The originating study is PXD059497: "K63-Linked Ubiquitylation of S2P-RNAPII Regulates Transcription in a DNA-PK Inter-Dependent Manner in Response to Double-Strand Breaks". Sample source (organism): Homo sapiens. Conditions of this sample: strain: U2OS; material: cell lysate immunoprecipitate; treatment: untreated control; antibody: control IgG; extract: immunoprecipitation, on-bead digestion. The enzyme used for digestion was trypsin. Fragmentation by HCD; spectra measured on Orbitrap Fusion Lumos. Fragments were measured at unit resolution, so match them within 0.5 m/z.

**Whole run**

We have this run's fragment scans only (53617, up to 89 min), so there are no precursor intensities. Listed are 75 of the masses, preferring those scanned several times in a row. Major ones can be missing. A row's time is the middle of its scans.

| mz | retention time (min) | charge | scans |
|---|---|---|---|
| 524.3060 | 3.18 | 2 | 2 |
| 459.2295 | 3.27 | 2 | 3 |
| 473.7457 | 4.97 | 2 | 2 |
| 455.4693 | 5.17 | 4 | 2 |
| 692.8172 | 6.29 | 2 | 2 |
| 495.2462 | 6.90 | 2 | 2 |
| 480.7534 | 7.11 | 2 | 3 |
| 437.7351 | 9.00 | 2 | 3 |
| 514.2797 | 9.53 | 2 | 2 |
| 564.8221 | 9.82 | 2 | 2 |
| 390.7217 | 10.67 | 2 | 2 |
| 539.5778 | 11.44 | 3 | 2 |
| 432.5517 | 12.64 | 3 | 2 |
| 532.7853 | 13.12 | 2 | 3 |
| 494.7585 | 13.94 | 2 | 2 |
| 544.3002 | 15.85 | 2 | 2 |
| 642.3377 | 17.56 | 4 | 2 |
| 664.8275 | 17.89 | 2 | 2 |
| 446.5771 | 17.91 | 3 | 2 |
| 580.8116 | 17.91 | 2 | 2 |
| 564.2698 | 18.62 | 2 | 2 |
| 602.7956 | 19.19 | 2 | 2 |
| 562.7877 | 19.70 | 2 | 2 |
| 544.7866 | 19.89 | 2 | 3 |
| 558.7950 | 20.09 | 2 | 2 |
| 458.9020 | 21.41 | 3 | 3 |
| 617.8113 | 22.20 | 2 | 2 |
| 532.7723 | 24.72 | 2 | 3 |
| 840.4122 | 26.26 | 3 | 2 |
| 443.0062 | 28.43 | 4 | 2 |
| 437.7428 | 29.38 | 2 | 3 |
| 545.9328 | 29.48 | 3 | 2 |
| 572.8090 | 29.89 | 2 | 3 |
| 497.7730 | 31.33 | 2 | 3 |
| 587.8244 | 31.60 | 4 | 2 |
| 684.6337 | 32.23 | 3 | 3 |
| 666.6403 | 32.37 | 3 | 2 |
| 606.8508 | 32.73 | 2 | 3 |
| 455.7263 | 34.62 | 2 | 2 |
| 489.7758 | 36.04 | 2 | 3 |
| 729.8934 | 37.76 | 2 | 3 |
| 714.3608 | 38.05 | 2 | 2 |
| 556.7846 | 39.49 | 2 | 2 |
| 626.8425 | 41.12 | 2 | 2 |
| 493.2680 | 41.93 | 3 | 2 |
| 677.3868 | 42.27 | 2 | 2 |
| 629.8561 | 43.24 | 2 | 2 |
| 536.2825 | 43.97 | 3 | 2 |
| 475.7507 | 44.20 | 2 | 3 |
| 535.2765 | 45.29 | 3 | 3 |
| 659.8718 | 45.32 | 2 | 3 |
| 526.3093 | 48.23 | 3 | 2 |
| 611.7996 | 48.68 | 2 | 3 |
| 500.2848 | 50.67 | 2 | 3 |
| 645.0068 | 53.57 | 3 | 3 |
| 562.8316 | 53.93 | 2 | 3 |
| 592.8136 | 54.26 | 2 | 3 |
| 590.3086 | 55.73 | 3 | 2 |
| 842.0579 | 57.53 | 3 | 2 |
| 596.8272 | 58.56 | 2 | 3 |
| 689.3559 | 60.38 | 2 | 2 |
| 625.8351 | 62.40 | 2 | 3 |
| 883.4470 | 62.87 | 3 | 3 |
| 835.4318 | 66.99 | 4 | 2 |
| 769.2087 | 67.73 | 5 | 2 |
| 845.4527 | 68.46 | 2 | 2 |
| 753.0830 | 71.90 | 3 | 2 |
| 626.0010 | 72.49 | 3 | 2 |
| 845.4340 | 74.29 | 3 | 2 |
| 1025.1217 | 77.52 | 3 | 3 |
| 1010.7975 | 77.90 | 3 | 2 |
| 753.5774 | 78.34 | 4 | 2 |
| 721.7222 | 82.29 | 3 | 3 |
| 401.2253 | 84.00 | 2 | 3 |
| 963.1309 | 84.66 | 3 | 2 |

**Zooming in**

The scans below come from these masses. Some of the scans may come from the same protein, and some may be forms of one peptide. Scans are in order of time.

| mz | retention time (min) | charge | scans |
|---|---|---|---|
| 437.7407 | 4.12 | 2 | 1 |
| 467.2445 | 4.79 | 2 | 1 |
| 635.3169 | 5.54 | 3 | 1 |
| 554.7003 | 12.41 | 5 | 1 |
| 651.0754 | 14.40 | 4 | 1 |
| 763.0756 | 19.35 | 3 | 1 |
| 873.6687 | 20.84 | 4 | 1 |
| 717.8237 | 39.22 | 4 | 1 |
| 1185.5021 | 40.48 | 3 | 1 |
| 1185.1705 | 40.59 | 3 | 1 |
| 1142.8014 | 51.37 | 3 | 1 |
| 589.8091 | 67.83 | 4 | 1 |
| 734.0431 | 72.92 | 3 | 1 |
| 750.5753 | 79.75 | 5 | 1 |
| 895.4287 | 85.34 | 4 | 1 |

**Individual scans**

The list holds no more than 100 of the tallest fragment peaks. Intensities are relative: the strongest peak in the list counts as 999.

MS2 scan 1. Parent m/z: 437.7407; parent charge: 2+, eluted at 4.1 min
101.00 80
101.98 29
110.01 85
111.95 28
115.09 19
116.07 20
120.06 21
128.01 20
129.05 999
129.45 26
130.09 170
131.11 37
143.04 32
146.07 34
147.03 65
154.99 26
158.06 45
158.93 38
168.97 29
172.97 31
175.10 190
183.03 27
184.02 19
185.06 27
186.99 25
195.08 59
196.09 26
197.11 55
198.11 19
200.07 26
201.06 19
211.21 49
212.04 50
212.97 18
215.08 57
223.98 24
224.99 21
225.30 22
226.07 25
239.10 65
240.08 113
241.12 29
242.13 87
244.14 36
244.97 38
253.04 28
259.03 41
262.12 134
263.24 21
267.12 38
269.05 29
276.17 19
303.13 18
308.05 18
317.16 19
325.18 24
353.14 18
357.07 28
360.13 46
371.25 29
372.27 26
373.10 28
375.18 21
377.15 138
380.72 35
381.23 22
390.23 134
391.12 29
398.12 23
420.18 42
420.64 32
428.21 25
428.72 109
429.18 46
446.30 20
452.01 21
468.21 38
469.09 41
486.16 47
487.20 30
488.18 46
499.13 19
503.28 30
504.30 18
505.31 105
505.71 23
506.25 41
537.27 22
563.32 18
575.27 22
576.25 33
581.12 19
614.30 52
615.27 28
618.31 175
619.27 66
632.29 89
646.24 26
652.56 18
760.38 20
Explained peaks:
m/z 175.10: y1 +R
m/z 390.23: y3 +SK
m/z 242.13: b2 +QL
m/z 371.25: b3 +E
m/z 468.21: b4-NH3
m/z 101.00: a1
m/z 428.72: precursor-H2O 2+
m/z 391.12: y3 13C
Candidate sequences: {"QLENSKR": 0.95}

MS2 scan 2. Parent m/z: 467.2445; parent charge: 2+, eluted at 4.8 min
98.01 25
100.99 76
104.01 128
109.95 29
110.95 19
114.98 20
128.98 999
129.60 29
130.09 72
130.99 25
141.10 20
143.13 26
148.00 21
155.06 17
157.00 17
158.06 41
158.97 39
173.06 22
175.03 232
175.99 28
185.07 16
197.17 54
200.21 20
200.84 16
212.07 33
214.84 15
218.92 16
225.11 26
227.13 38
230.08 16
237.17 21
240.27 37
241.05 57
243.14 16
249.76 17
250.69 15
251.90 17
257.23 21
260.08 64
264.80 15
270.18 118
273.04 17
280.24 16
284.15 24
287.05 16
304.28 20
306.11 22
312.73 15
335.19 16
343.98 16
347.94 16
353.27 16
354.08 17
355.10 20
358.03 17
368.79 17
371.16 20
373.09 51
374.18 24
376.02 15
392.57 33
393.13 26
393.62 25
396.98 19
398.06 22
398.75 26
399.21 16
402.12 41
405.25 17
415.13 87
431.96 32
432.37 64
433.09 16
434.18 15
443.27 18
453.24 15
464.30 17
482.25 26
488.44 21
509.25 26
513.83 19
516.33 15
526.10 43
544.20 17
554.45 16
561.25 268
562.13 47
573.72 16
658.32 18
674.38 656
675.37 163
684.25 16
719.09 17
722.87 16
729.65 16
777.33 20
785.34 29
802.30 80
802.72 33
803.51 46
Explained peaks:
m/z 175.03: y1 +R
m/z 304.28: y2 +E
m/z 432.37: y3 +Q
m/z 561.25: y4 +E
m/z 674.38: y5 +L
m/z 260.08: b2 +MK
m/z 373.09: b3 +L
m/z 158.06: y1-NH3
m/z 415.13: y3-NH3
m/z 785.34: y6-NH3
m/z 562.13: y4 13C
m/z 675.37: y5 13C
Candidate sequences: {"MKLEQER": 0.90}

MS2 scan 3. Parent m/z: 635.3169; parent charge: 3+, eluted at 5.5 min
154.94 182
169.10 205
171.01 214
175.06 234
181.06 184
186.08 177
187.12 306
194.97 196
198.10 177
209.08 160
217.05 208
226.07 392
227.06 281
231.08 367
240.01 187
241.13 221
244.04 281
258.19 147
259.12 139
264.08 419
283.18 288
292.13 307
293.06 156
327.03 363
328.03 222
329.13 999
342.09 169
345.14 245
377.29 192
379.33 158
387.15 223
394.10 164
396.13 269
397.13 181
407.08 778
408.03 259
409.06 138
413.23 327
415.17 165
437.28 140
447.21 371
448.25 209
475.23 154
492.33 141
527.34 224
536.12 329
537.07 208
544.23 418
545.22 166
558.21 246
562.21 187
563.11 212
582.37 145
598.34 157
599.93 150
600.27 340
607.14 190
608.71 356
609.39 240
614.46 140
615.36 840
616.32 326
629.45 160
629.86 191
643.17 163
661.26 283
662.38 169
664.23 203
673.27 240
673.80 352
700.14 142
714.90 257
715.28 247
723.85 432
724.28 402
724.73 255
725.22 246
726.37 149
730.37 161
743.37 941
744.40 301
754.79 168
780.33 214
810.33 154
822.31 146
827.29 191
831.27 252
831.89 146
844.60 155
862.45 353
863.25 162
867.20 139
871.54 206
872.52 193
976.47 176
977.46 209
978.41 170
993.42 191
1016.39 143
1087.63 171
Explained peaks:
m/z 175.06: y1 +R
m/z 329.13: y3 +PG
m/z 558.21: y5 +TK
m/z 615.36: y6 +G
m/z 743.37: y7 +Q
m/z 871.54: y8 +K
m/z 1087.63: y10 +SE
m/z 544.23: y10 2+
m/z 608.71: y11 2+ +E
m/z 673.27: y12 2+ +E
m/z 723.85: y13 2+ +T
m/z 780.33: y14 2+ +I
m/z 244.04: b2 +QD
m/z 345.14: b3 +T
m/z 226.07: b2-H2O
m/z 629.45: precursor-H2O 3+
m/z 616.32: y6 13C
m/z 744.40: y7 13C
Candidate sequences: {"QDTITEESEKQGTKPGR": 0.99}

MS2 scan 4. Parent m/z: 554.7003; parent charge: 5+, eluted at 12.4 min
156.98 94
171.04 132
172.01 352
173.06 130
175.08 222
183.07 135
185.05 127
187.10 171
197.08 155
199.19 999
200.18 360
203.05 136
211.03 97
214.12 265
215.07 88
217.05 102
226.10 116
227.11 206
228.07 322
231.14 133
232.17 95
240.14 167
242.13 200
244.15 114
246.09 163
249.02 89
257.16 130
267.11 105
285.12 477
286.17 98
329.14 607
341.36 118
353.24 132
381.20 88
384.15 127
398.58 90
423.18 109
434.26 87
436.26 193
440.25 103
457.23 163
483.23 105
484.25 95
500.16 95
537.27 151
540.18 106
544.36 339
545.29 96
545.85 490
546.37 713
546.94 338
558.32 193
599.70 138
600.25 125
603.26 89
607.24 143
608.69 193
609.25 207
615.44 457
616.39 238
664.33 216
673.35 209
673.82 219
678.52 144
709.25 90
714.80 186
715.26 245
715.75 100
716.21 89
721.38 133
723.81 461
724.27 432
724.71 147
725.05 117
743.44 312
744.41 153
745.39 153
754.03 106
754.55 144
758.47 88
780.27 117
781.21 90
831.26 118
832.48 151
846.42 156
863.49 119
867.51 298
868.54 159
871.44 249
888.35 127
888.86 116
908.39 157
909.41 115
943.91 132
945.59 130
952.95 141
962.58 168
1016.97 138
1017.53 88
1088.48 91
Against scan 3, the neutral mass is about 865.54 Da heavier. The peaks in common include that scan's y5, y6, y7, y8, y10 2+, y12 2+, y13 2+ and y14 2+.
Explained peaks:
m/z 175.08: y1 +R
m/z 329.14: y3 +PG
m/z 457.23: y4 +K
m/z 558.32: y5 +T
m/z 615.44: y6 +G
m/z 743.44: y7 +Q
m/z 871.44: y8 +K
m/z 544.36: y10 2+ +SE
m/z 673.35: y12 2+ +EE
m/z 723.81: y13 2+ +T
m/z 780.27: y14 2+ +I
m/z 888.35: y16 2+ +DT
m/z 227.11: b2 +II
m/z 214.12: y2-H2O
m/z 440.25: y4-NH3
m/z 381.20: b4-NH3
m/z 721.38: b7-NH3
m/z 199.19: a2
m/z 616.39: y6 13C
m/z 744.41: y7 13C
Candidate sequences: {"IINGIVQKQDTITEESEKQGTKPGR": 0.99}

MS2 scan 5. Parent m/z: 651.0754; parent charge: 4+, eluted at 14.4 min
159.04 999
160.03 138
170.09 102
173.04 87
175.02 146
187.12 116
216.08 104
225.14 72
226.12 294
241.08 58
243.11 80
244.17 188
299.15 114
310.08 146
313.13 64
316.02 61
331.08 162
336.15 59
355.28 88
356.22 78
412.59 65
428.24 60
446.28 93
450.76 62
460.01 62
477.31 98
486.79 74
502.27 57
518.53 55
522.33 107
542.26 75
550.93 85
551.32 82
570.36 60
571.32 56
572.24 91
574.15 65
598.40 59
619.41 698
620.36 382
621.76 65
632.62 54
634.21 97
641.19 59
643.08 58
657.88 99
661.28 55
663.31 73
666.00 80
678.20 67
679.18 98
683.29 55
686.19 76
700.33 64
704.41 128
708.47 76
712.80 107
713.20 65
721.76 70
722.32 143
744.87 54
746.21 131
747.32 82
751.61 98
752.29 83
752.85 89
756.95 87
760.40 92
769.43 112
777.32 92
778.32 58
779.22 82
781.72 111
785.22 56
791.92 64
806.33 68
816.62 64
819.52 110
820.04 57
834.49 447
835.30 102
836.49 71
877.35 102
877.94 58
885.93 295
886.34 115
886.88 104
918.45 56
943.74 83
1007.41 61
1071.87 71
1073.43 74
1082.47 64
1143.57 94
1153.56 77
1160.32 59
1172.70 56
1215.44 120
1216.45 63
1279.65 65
Explained peaks:
m/z 175.02: y1 +R
m/z 522.33: y4 +PHL
m/z 619.41: y5 +P
m/z 834.49: y7 +SK
m/z 550.93: y9 2+ +EH
m/z 1215.44: y10 +D
m/z 657.88: y11 2+ +V
m/z 722.32: y12 2+ +Q
m/z 885.93: y15 2+ +SLQ
m/z 331.08: b3 +SGW
m/z 918.45: b8
m/z 751.61: b13 2+
m/z 1082.47: y9-H2O
m/z 313.13: b3-H2O
m/z 686.19: b6-NH3
m/z 159.04: W immonium
m/z 835.30: y7 13C
m/z 1216.45: y10 13C
Candidate sequences: {"SGWEENKSLQQVDEHSKPPHLR": 0.99}

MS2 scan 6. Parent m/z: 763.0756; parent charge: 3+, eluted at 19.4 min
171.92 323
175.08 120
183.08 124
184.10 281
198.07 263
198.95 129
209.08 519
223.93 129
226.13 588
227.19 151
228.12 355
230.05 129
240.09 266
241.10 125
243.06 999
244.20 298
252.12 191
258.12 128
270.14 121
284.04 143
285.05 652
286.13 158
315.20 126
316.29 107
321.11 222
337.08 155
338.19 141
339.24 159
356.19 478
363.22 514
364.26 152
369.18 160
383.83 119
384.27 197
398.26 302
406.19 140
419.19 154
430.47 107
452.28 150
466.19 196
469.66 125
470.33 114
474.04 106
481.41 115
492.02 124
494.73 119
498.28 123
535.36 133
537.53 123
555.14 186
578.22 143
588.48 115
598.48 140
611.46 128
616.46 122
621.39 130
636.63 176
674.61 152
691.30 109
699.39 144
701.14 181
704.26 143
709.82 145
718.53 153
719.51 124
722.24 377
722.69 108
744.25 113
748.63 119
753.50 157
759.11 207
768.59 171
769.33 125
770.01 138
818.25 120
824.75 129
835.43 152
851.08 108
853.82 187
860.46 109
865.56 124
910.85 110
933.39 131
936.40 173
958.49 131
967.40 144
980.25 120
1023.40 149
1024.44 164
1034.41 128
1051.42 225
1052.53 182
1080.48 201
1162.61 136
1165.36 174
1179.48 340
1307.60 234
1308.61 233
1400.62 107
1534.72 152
Explained peaks:
m/z 363.22: y3 +SEK
m/z 722.24: y6 +TEE
m/z 936.40: y8 +TI
m/z 1051.42: y9 +D
m/z 1179.48: y10 +Q
m/z 1307.60: y11 +K
m/z 1534.72: y13 +VQ
m/z 243.06: b2 +NK
m/z 356.19: b3 +I
m/z 753.50: b7
m/z 258.12: y2-H2O
m/z 704.26: y6-H2O
m/z 1034.41: y9-NH3
m/z 452.28: b4-NH3
m/z 226.13: b2-NH3 or b4-H2O 2+
m/z 835.43: y7 or b8-NH3
m/z 364.26: y3 13C
m/z 1052.53: y9 13C
m/z 1308.61: y11 13C
Candidate sequences: {"NKIINGIVQKQDTITEESEK": 0.99}

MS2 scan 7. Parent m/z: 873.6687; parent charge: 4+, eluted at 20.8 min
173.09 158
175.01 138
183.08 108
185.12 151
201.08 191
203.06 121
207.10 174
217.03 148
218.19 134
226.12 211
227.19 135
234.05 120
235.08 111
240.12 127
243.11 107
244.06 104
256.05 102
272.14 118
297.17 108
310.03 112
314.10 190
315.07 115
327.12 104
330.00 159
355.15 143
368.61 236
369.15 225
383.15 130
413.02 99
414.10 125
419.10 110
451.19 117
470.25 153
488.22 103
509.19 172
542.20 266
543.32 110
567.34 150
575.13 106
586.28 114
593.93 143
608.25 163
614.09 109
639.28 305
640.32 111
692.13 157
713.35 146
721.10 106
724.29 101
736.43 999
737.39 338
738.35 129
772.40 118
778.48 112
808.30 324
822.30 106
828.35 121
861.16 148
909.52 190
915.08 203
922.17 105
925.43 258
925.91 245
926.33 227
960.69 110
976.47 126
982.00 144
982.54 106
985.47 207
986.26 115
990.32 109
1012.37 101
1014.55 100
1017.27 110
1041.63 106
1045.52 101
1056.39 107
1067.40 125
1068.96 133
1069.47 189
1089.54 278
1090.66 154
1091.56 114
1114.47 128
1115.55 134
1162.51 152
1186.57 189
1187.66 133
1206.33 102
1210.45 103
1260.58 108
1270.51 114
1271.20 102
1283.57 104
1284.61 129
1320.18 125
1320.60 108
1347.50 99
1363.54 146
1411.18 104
Explained peaks:
m/z 234.05: y2 +SK
m/z 542.20: y5 +PPN
m/z 639.28: y6 +P
m/z 736.43: y7 +P
m/z 1089.54: y10 +PQK
m/z 1186.57: y11 +P
m/z 593.93: y11 2+
m/z 1283.57: y12 +P
m/z 925.43: y17 2+
m/z 982.00: y18 2+ +L
m/z 1069.47: y20 2+ +SS
m/z 1162.51: y22 2+ +AD
m/z 1320.18: y25 2+ +DNS
m/z 201.08: b2 +LS
m/z 1056.39: b20 2+
m/z 217.03: y2-NH3
m/z 183.08: b2-H2O
m/z 173.09: a2
m/z 543.32: y5 13C
m/z 640.32: y6 13C
m/z 737.39: y7 13C
m/z 1090.66: y10 13C
m/z 1187.66: y11 13C
Candidate sequences: {"LSFSDSESDNSADSSLPSREPPPPQKPPPPNSK": 0.99}

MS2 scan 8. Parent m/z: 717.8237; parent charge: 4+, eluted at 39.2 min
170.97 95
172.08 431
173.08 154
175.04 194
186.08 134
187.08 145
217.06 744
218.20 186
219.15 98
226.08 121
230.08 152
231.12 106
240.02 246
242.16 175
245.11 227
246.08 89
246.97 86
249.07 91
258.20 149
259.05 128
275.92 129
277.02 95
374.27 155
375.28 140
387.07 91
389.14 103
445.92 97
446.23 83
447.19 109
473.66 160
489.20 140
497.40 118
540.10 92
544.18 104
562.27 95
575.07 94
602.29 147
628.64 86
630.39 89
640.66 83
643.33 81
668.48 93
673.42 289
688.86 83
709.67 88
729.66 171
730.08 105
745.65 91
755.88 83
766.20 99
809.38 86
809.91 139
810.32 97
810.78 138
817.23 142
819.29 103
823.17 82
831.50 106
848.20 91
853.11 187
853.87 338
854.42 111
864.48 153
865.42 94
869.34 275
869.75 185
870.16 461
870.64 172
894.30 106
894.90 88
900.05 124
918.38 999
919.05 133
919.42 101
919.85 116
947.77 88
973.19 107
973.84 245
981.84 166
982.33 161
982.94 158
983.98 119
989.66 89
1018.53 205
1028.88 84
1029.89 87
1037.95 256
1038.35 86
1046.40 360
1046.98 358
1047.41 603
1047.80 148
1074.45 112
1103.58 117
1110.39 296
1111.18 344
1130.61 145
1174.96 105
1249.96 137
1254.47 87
Explained peaks:
m/z 175.04: y1 +R
m/z 630.39: y4 +YYE
m/z 730.08: y11 2+
m/z 809.91: y12 2+ +C[Carbamidomethyl]
m/z 853.87: y13 2+ +S
m/z 918.38: y14 2+ +E
m/z 981.84: y15 2+ +Q
m/z 1046.40: y16 2+ +E
m/z 1174.96: y18 2+ +EK
m/z 245.11: b2 +MI
m/z 217.06: a2
Candidate sequences: {"MIQFEKEQESC[Carbamidomethyl]NMANIREYYER": 0.99}

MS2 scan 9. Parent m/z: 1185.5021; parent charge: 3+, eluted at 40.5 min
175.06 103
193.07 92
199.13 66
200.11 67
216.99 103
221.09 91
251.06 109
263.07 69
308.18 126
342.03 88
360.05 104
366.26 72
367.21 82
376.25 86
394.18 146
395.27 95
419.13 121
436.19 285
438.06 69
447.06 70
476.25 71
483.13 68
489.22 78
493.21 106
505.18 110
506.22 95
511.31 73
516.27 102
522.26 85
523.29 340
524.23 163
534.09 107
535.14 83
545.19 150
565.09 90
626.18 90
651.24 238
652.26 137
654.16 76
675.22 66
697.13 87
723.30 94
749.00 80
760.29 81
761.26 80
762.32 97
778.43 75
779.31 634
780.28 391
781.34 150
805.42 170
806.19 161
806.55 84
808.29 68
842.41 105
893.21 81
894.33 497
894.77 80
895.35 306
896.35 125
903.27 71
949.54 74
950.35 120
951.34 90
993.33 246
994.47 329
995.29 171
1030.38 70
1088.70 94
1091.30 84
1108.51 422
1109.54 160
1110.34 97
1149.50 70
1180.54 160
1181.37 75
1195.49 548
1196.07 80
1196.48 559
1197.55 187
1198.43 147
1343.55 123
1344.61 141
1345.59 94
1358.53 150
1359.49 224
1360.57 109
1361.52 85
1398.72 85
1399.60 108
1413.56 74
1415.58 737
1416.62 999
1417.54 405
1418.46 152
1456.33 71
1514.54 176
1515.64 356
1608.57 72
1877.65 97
Explained peaks:
m/z 175.06: y1 +R
m/z 436.19: y4 +SSS
m/z 523.29: y5 +S
m/z 651.24: y6 +Q
m/z 779.31: y7 +Q
m/z 894.33: y8 +D
m/z 993.33: y9 +V
m/z 1108.51: y10 +D
m/z 1195.49: y11 +S
m/z 1358.53: y12 +Y
m/z 1415.58: y13 +G
m/z 1514.54: y14 +V
m/z 200.11: b2 +KA
m/z 545.19: b5 +TED
m/z 805.42: b7 +FL
m/z 949.54: b9 +GS
m/z 1180.54: b12 +SSG
m/z 1343.55: b13 +Y
m/z 419.13: y4-NH3
m/z 505.18: y5-H2O
m/z 762.32: y7-NH3
m/z 675.22: b6-NH3
m/z 1413.56: b14-NH3
m/z 780.28: y7 13C
m/z 1109.54: y10 13C
m/z 1181.37: b12 13C
Candidate sequences: {"KATEDFLGSSSGYSSEDDYVGYSDVDQQSSSSR selected as M+1": 0.65, "KATEDFLGSSSGYSSEDDYVGYSDVDQQ[Deamidated]SSSSR": 0.05, "KATEDFLGSSSGYSSEDDYVGYSDVDQ[Deamidated]QSSSSR": 0.05}

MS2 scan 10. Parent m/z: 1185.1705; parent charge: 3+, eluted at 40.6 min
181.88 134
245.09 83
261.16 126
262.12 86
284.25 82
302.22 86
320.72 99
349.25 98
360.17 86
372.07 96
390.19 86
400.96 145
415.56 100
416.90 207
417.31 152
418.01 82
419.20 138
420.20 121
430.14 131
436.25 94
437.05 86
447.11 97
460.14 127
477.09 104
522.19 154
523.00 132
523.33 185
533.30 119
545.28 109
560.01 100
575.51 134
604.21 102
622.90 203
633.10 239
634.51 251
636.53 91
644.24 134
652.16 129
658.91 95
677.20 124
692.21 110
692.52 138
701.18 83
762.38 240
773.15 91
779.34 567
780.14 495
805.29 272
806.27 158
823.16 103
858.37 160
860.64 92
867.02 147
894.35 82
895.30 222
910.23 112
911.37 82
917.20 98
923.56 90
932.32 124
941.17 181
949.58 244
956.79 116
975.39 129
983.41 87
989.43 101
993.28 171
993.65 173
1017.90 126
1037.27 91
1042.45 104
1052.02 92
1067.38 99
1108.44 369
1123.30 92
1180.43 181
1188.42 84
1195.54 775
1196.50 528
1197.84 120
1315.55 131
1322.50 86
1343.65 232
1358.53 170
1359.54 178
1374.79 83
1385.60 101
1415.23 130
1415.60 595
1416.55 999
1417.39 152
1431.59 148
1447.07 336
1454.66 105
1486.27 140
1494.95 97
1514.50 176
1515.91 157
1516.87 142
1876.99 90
Explained peaks:
m/z 349.25: y3 +SSR
m/z 436.25: y4 +S
m/z 523.33: y5 +S
m/z 779.34: y7 +QQ
m/z 390.19: y7 2+
m/z 894.35: y8 +D
m/z 993.28: y9 +V
m/z 1108.44: y10 +D
m/z 1195.54: y11 +S
m/z 1358.53: y12 +Y
m/z 1415.60: y13 +G
m/z 1514.50: y14 +V
m/z 1431.59: y27 2+
m/z 430.14: b4
m/z 545.28: b5 +D
m/z 692.21: b6 +F
m/z 805.29: b7 +L
m/z 949.58: b9 +GS
m/z 1123.30: b11 +SS
m/z 1180.43: b12 +G
m/z 1343.65: b13 +Y
m/z 245.09: y2-NH3
m/z 419.20: y4-NH3
m/z 762.38: y7-NH3
m/z 975.39: y9-H2O
m/z 932.32: b9-NH3
m/z 806.27: b7 13C
m/z 1196.50: y11 13C
m/z 1359.54: y12 13C
Candidate sequences: {"KATEDFLGSSSGYSSEDDYVGYSDVDQQSSSSR": 0.99}

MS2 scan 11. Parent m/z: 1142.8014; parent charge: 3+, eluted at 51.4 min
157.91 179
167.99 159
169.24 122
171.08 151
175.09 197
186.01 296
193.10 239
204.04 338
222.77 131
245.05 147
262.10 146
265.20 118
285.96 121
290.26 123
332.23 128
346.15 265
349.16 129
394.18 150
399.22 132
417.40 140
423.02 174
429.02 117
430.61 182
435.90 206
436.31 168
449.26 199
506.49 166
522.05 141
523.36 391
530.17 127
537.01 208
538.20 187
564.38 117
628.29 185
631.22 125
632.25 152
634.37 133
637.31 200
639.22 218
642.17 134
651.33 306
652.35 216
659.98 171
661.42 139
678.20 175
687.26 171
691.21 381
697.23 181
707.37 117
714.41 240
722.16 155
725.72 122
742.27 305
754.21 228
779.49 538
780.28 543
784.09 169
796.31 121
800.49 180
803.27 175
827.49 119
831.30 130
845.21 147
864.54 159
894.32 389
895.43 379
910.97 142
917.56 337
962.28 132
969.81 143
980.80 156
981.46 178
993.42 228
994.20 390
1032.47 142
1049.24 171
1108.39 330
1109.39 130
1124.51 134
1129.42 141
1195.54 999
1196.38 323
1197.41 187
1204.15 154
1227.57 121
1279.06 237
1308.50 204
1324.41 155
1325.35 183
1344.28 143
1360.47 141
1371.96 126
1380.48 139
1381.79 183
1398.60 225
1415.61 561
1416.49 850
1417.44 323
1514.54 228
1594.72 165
Explained peaks:
m/z 175.09: y1 +R
m/z 262.10: y2 +S
m/z 349.16: y3 +S
m/z 436.31: y4 +S
m/z 523.36: y5 +S
m/z 651.33: y6 +Q
m/z 779.49: y7 +Q
m/z 894.32: y8 +D
m/z 993.42: y9 +V
m/z 1108.39: y10 +D
m/z 1195.54: y11 +S
m/z 1415.61: y13 +GY
m/z 1514.54: y14 +V
m/z 564.38: b5
m/z 1324.41: b25 2+
m/z 1398.60: y13-NH3
m/z 399.22: b4-H2O
m/z 803.27: b8-H2O
m/z 1109.39: y10 13C
m/z 1196.38: y11 13C
Candidate sequences: {"ATEDFLGSSSGYSSEDDYVGYSDVDQQSSSSR selected as M+1": 0.20, "ATEDFLGSSSGYSSEDDYVGYSDVDQ[Deamidated]QSSSSR": 0.10, "ATEDFLGSSSGYSSEDDYVGYSDVDQQ[Deamidated]SSSSR": 0.05}

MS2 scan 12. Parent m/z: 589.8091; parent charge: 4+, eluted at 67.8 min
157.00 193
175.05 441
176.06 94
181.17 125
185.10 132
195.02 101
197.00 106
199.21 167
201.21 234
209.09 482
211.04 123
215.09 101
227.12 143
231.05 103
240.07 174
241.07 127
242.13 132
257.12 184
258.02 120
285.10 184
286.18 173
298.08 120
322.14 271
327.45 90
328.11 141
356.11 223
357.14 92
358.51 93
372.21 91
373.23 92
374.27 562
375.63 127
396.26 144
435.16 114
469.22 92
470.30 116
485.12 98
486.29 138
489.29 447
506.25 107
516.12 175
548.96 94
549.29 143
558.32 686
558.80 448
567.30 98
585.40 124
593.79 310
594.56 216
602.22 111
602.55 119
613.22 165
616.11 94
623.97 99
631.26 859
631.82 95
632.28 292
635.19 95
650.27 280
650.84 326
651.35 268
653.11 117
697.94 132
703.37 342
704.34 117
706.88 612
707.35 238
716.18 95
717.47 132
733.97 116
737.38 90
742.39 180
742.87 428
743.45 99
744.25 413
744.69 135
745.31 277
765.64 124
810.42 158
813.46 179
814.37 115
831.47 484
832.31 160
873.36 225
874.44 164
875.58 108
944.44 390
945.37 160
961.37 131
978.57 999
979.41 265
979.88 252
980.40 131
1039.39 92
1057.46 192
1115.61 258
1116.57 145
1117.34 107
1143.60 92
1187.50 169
Explained peaks:
m/z 175.05: y1 +R
m/z 374.27: y3 +AK
m/z 489.29: y4 +D
m/z 703.37: y6 +TL
m/z 831.47: y7 +Q
m/z 978.57: y8 +F
m/z 1115.61: y9 +H
m/z 558.32: y9 2+
m/z 593.79: y10 2+ +A
m/z 650.84: y11 2+ +I
m/z 706.88: y12 2+ +L
m/z 742.87: y13 2+ +A
m/z 631.26: b5
m/z 744.25: b6 +L
m/z 873.36: b7 +E
m/z 944.44: b8 +A
m/z 1057.46: b9 +L
m/z 813.46: y7-H2O
m/z 613.22: b5-H2O
m/z 704.34: y6 13C
m/z 814.37: y7-H2O 13C
m/z 832.31: y7 13C
m/z 945.37: b8 13C
m/z 979.41: y8 13C
m/z 1116.57: y9 13C
Candidate sequences: {"KEEEDLEALIAHFQTLDAKR": 0.99}

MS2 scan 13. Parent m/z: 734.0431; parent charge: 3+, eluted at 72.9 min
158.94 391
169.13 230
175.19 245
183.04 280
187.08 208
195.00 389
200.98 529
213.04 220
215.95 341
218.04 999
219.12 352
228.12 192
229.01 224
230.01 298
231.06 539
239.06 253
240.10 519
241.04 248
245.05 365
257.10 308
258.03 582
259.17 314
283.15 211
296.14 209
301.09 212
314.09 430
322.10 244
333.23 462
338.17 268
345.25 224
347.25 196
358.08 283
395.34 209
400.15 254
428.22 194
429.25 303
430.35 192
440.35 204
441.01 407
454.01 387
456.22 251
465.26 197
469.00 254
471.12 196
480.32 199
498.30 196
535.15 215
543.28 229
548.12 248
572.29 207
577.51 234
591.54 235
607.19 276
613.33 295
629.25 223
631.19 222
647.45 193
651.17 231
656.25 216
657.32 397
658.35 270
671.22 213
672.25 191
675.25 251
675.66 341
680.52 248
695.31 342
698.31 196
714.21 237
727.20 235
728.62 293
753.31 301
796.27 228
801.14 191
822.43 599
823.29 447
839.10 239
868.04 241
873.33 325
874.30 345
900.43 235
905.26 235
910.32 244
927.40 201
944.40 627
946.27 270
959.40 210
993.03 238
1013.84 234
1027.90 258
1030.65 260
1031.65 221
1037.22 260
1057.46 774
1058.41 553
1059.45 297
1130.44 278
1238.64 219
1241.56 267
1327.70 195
Relative to scan 12, this peptide measures about 156.10 Da lighter. Shared peaks include that scan's b5, b7, b8 and b9. Moved by the same mass: scan 12's y3 to 218.04 (y2 here), y4 to 333.23 (y3 here), y7 to 675.25 (y6 here), y8 to 822.43 (y7 here), y9 to 959.40 (y8 here).
Explained peaks:
m/z 218.04: y2 +AK
m/z 333.23: y3 +D
m/z 675.25: y6 +QTL
m/z 822.43: y7 +F
m/z 959.40: y8 +H
m/z 1030.65: y9 +A
m/z 572.29: y10 2+ +I
m/z 1327.70: y12 +AL
m/z 258.03: b2 +KE
m/z 631.19: b5 +EED
m/z 873.33: b7 +LE
m/z 944.40: b8 +A
m/z 1057.46: b9 +L
m/z 1241.56: b11 +IA
m/z 240.10: b2-H2O
m/z 727.20: b6-NH3
m/z 927.40: b8-NH3
m/z 1058.41: b9 13C
Candidate sequences: {"KEEEDLEALIAHFQTLDAK": 0.99}

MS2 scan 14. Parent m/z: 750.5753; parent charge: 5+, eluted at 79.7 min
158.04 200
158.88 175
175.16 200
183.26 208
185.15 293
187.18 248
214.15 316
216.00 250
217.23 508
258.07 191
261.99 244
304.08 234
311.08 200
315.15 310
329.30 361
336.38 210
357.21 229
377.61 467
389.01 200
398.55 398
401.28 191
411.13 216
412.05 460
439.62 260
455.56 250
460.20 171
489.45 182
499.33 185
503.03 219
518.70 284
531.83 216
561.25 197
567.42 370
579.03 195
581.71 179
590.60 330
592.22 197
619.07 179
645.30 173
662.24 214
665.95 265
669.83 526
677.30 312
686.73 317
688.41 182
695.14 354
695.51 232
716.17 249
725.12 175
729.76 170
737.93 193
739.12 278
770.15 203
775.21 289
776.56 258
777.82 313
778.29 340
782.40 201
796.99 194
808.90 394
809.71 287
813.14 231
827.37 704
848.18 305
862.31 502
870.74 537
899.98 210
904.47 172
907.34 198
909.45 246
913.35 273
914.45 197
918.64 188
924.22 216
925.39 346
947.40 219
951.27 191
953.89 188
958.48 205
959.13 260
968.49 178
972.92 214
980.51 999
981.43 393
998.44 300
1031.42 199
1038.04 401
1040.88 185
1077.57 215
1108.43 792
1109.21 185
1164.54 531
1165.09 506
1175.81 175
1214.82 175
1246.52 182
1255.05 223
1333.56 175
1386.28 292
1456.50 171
Explained peaks:
m/z 175.16: y1 +R
m/z 261.99: y2 +S
m/z 909.45: y7
m/z 980.51: y8 +A
m/z 1164.54: y19 2+
m/z 848.18: y21 3+ +SQ
m/z 258.07: b2 +QE
m/z 913.35: b9
m/z 782.40: b7-NH3
m/z 914.45: b9 13C
m/z 981.43: y8 13C
Candidate sequences: {"QENQEAVGGFFSQIGELYVVHHLWAYKDLQSR": 0.90}

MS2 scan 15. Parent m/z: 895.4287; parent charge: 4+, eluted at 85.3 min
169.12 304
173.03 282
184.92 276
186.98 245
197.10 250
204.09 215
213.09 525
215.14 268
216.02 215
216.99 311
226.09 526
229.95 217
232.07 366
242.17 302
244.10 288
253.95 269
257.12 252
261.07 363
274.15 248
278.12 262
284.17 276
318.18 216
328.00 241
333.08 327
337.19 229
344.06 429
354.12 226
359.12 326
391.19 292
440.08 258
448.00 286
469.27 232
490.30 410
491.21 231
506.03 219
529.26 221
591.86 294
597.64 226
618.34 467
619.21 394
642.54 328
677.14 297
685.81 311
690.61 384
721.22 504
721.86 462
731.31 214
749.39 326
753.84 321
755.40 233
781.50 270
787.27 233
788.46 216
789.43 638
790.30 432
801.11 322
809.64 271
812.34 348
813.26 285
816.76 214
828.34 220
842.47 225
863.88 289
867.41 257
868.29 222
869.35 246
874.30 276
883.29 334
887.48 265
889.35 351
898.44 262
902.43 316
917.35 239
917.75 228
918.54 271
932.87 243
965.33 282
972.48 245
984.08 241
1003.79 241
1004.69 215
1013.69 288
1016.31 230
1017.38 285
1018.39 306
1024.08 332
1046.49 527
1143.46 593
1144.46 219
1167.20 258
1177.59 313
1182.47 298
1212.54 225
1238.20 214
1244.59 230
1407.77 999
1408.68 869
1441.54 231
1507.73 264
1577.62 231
Explained peaks:
m/z 278.12: y2 +MK
m/z 391.19: y3 +L
m/z 490.30: y4 +V
m/z 618.34: y5 +K
m/z 731.31: y6 +L
m/z 917.35: y8 +EG
m/z 1046.49: y9 +E
m/z 1177.59: y10 +M
m/z 1407.77: y12 +DD
m/z 753.84: y13 2+ +V
m/z 1577.62: y14 +A
m/z 789.43: y14 2+
m/z 932.87: y17 2+ +ATD
m/z 1441.54: b13
m/z 721.22: b13 2+
m/z 749.39: b7-H2O
m/z 1408.68: y12 13C
Candidate sequences: {"GIKPQKDPDMAMEIC[Carbamidomethyl]ATDAVDDMEEGLKVLMK": 0.99}

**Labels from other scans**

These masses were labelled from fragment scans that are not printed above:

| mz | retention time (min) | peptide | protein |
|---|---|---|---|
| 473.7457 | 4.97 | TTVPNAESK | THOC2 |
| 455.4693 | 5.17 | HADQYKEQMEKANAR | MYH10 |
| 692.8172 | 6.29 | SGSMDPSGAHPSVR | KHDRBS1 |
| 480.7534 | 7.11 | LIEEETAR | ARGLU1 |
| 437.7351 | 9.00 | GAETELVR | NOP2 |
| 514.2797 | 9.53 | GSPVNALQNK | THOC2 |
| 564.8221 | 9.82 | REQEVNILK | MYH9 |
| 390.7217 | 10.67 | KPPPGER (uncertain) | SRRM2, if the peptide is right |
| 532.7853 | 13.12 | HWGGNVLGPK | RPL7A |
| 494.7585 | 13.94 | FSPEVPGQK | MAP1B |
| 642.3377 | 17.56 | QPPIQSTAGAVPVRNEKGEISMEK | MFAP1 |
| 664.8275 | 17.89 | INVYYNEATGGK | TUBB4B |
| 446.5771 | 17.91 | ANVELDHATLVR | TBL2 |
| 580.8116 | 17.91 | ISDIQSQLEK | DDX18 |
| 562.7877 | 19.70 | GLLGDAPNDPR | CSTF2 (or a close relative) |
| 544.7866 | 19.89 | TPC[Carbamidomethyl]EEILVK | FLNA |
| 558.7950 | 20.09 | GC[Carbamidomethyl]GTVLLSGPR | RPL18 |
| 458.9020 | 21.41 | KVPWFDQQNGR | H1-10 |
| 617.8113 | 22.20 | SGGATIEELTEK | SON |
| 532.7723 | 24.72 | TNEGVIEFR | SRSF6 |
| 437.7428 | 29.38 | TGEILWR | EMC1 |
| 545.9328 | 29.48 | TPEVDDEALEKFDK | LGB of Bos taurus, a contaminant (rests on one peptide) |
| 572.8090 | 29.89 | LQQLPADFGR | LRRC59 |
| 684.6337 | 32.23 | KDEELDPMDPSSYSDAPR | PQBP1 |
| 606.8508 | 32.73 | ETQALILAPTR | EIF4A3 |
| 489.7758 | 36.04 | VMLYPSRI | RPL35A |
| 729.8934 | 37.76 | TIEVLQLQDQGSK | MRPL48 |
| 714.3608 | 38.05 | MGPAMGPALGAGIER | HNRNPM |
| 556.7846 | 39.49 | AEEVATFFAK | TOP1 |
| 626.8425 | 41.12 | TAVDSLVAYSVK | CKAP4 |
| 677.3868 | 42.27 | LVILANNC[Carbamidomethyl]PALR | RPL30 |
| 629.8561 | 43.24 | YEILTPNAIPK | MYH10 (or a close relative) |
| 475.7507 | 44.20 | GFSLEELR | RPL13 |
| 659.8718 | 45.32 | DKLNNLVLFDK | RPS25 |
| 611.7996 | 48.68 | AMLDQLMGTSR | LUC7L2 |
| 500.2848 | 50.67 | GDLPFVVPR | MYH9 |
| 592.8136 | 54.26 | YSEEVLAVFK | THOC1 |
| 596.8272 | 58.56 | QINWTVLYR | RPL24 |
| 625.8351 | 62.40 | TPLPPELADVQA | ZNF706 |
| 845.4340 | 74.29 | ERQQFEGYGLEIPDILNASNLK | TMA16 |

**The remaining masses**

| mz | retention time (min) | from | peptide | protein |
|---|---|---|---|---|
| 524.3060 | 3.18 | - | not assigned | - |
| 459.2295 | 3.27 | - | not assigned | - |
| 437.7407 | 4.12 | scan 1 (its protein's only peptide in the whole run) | QLENSKR | TRIP10 (rests on one peptide) |
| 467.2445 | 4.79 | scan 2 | MKLEQER | - |
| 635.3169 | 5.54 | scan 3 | QDTITEESEKQGTKPGR | PCF11 |
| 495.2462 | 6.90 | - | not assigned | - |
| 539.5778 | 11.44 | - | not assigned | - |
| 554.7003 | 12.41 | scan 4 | IINGIVQKQDTITEESEKQGTKPGR | PCF11 |
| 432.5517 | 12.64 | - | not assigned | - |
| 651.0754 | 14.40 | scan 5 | SGWEENKSLQQVDEHSKPPHLR | PCF11 |
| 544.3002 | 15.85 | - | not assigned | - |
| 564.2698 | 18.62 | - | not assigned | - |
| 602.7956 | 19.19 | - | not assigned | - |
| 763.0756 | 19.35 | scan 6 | NKIINGIVQKQDTITEESEK | PCF11 |
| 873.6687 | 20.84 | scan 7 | LSFSDSESDNSADSSLPSREPPPPQKPPPPNSK | MLLT1 |
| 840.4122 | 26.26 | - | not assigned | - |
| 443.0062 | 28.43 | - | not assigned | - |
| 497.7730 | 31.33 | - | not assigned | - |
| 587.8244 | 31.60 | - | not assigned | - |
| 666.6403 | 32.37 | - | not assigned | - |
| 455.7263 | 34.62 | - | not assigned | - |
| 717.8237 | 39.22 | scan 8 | MIQFEKEQESC[Carbamidomethyl]NMANIREYYER | UTP6 |
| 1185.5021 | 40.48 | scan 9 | KATEDFLGSSSGYSSEDDYVGYSDVDQQSSSSR selected as M+1 (uncertain) | SUN2, if the peptide is right |
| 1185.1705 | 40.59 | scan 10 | KATEDFLGSSSGYSSEDDYVGYSDVDQQSSSSR | SUN2 |
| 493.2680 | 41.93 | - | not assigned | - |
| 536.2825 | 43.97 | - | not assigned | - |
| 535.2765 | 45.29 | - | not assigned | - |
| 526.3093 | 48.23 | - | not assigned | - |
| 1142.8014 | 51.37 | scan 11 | ATEDFLGSSSGYSSEDDYVGYSDVDQQSSSSR selected as M+1 (only a guess) | SUN2, if the peptide is right |
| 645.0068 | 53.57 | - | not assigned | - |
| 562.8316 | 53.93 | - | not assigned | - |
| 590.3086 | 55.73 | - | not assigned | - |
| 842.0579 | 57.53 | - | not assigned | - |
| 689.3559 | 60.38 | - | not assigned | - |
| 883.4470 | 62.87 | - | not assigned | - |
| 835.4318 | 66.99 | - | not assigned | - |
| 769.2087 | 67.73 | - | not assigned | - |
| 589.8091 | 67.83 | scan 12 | KEEEDLEALIAHFQTLDAKR | KLHDC4 |
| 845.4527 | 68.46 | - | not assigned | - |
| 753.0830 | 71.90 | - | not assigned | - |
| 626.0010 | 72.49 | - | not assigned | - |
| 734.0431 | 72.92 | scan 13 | KEEEDLEALIAHFQTLDAK | KLHDC4 |
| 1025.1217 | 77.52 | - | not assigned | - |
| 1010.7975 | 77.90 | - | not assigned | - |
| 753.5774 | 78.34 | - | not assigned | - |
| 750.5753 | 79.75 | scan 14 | QENQEAVGGFFSQIGELYVVHHLWAYKDLQSR | NIPSNAP1 |
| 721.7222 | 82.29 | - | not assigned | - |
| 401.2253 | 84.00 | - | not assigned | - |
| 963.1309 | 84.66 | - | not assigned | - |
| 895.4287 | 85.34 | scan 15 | GIKPQKDPDMAMEIC[Carbamidomethyl]ATDAVDDMEEGLKVLMK | TSR1 |

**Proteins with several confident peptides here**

- Scans 3, 4, 5 and 6: 4 peptides of Pre-mRNA cleavage complex 2 protein Pcf11 (PCF11, O94913). These scans cover residues 447-473 and 599-620 of its 1555 residues.
- Scans 12 and 13: 2 peptides of Kelch domain-containing protein 4 (KLHDC4, Q8TBB5). These scans cover residues 31-50 of its 520 residues.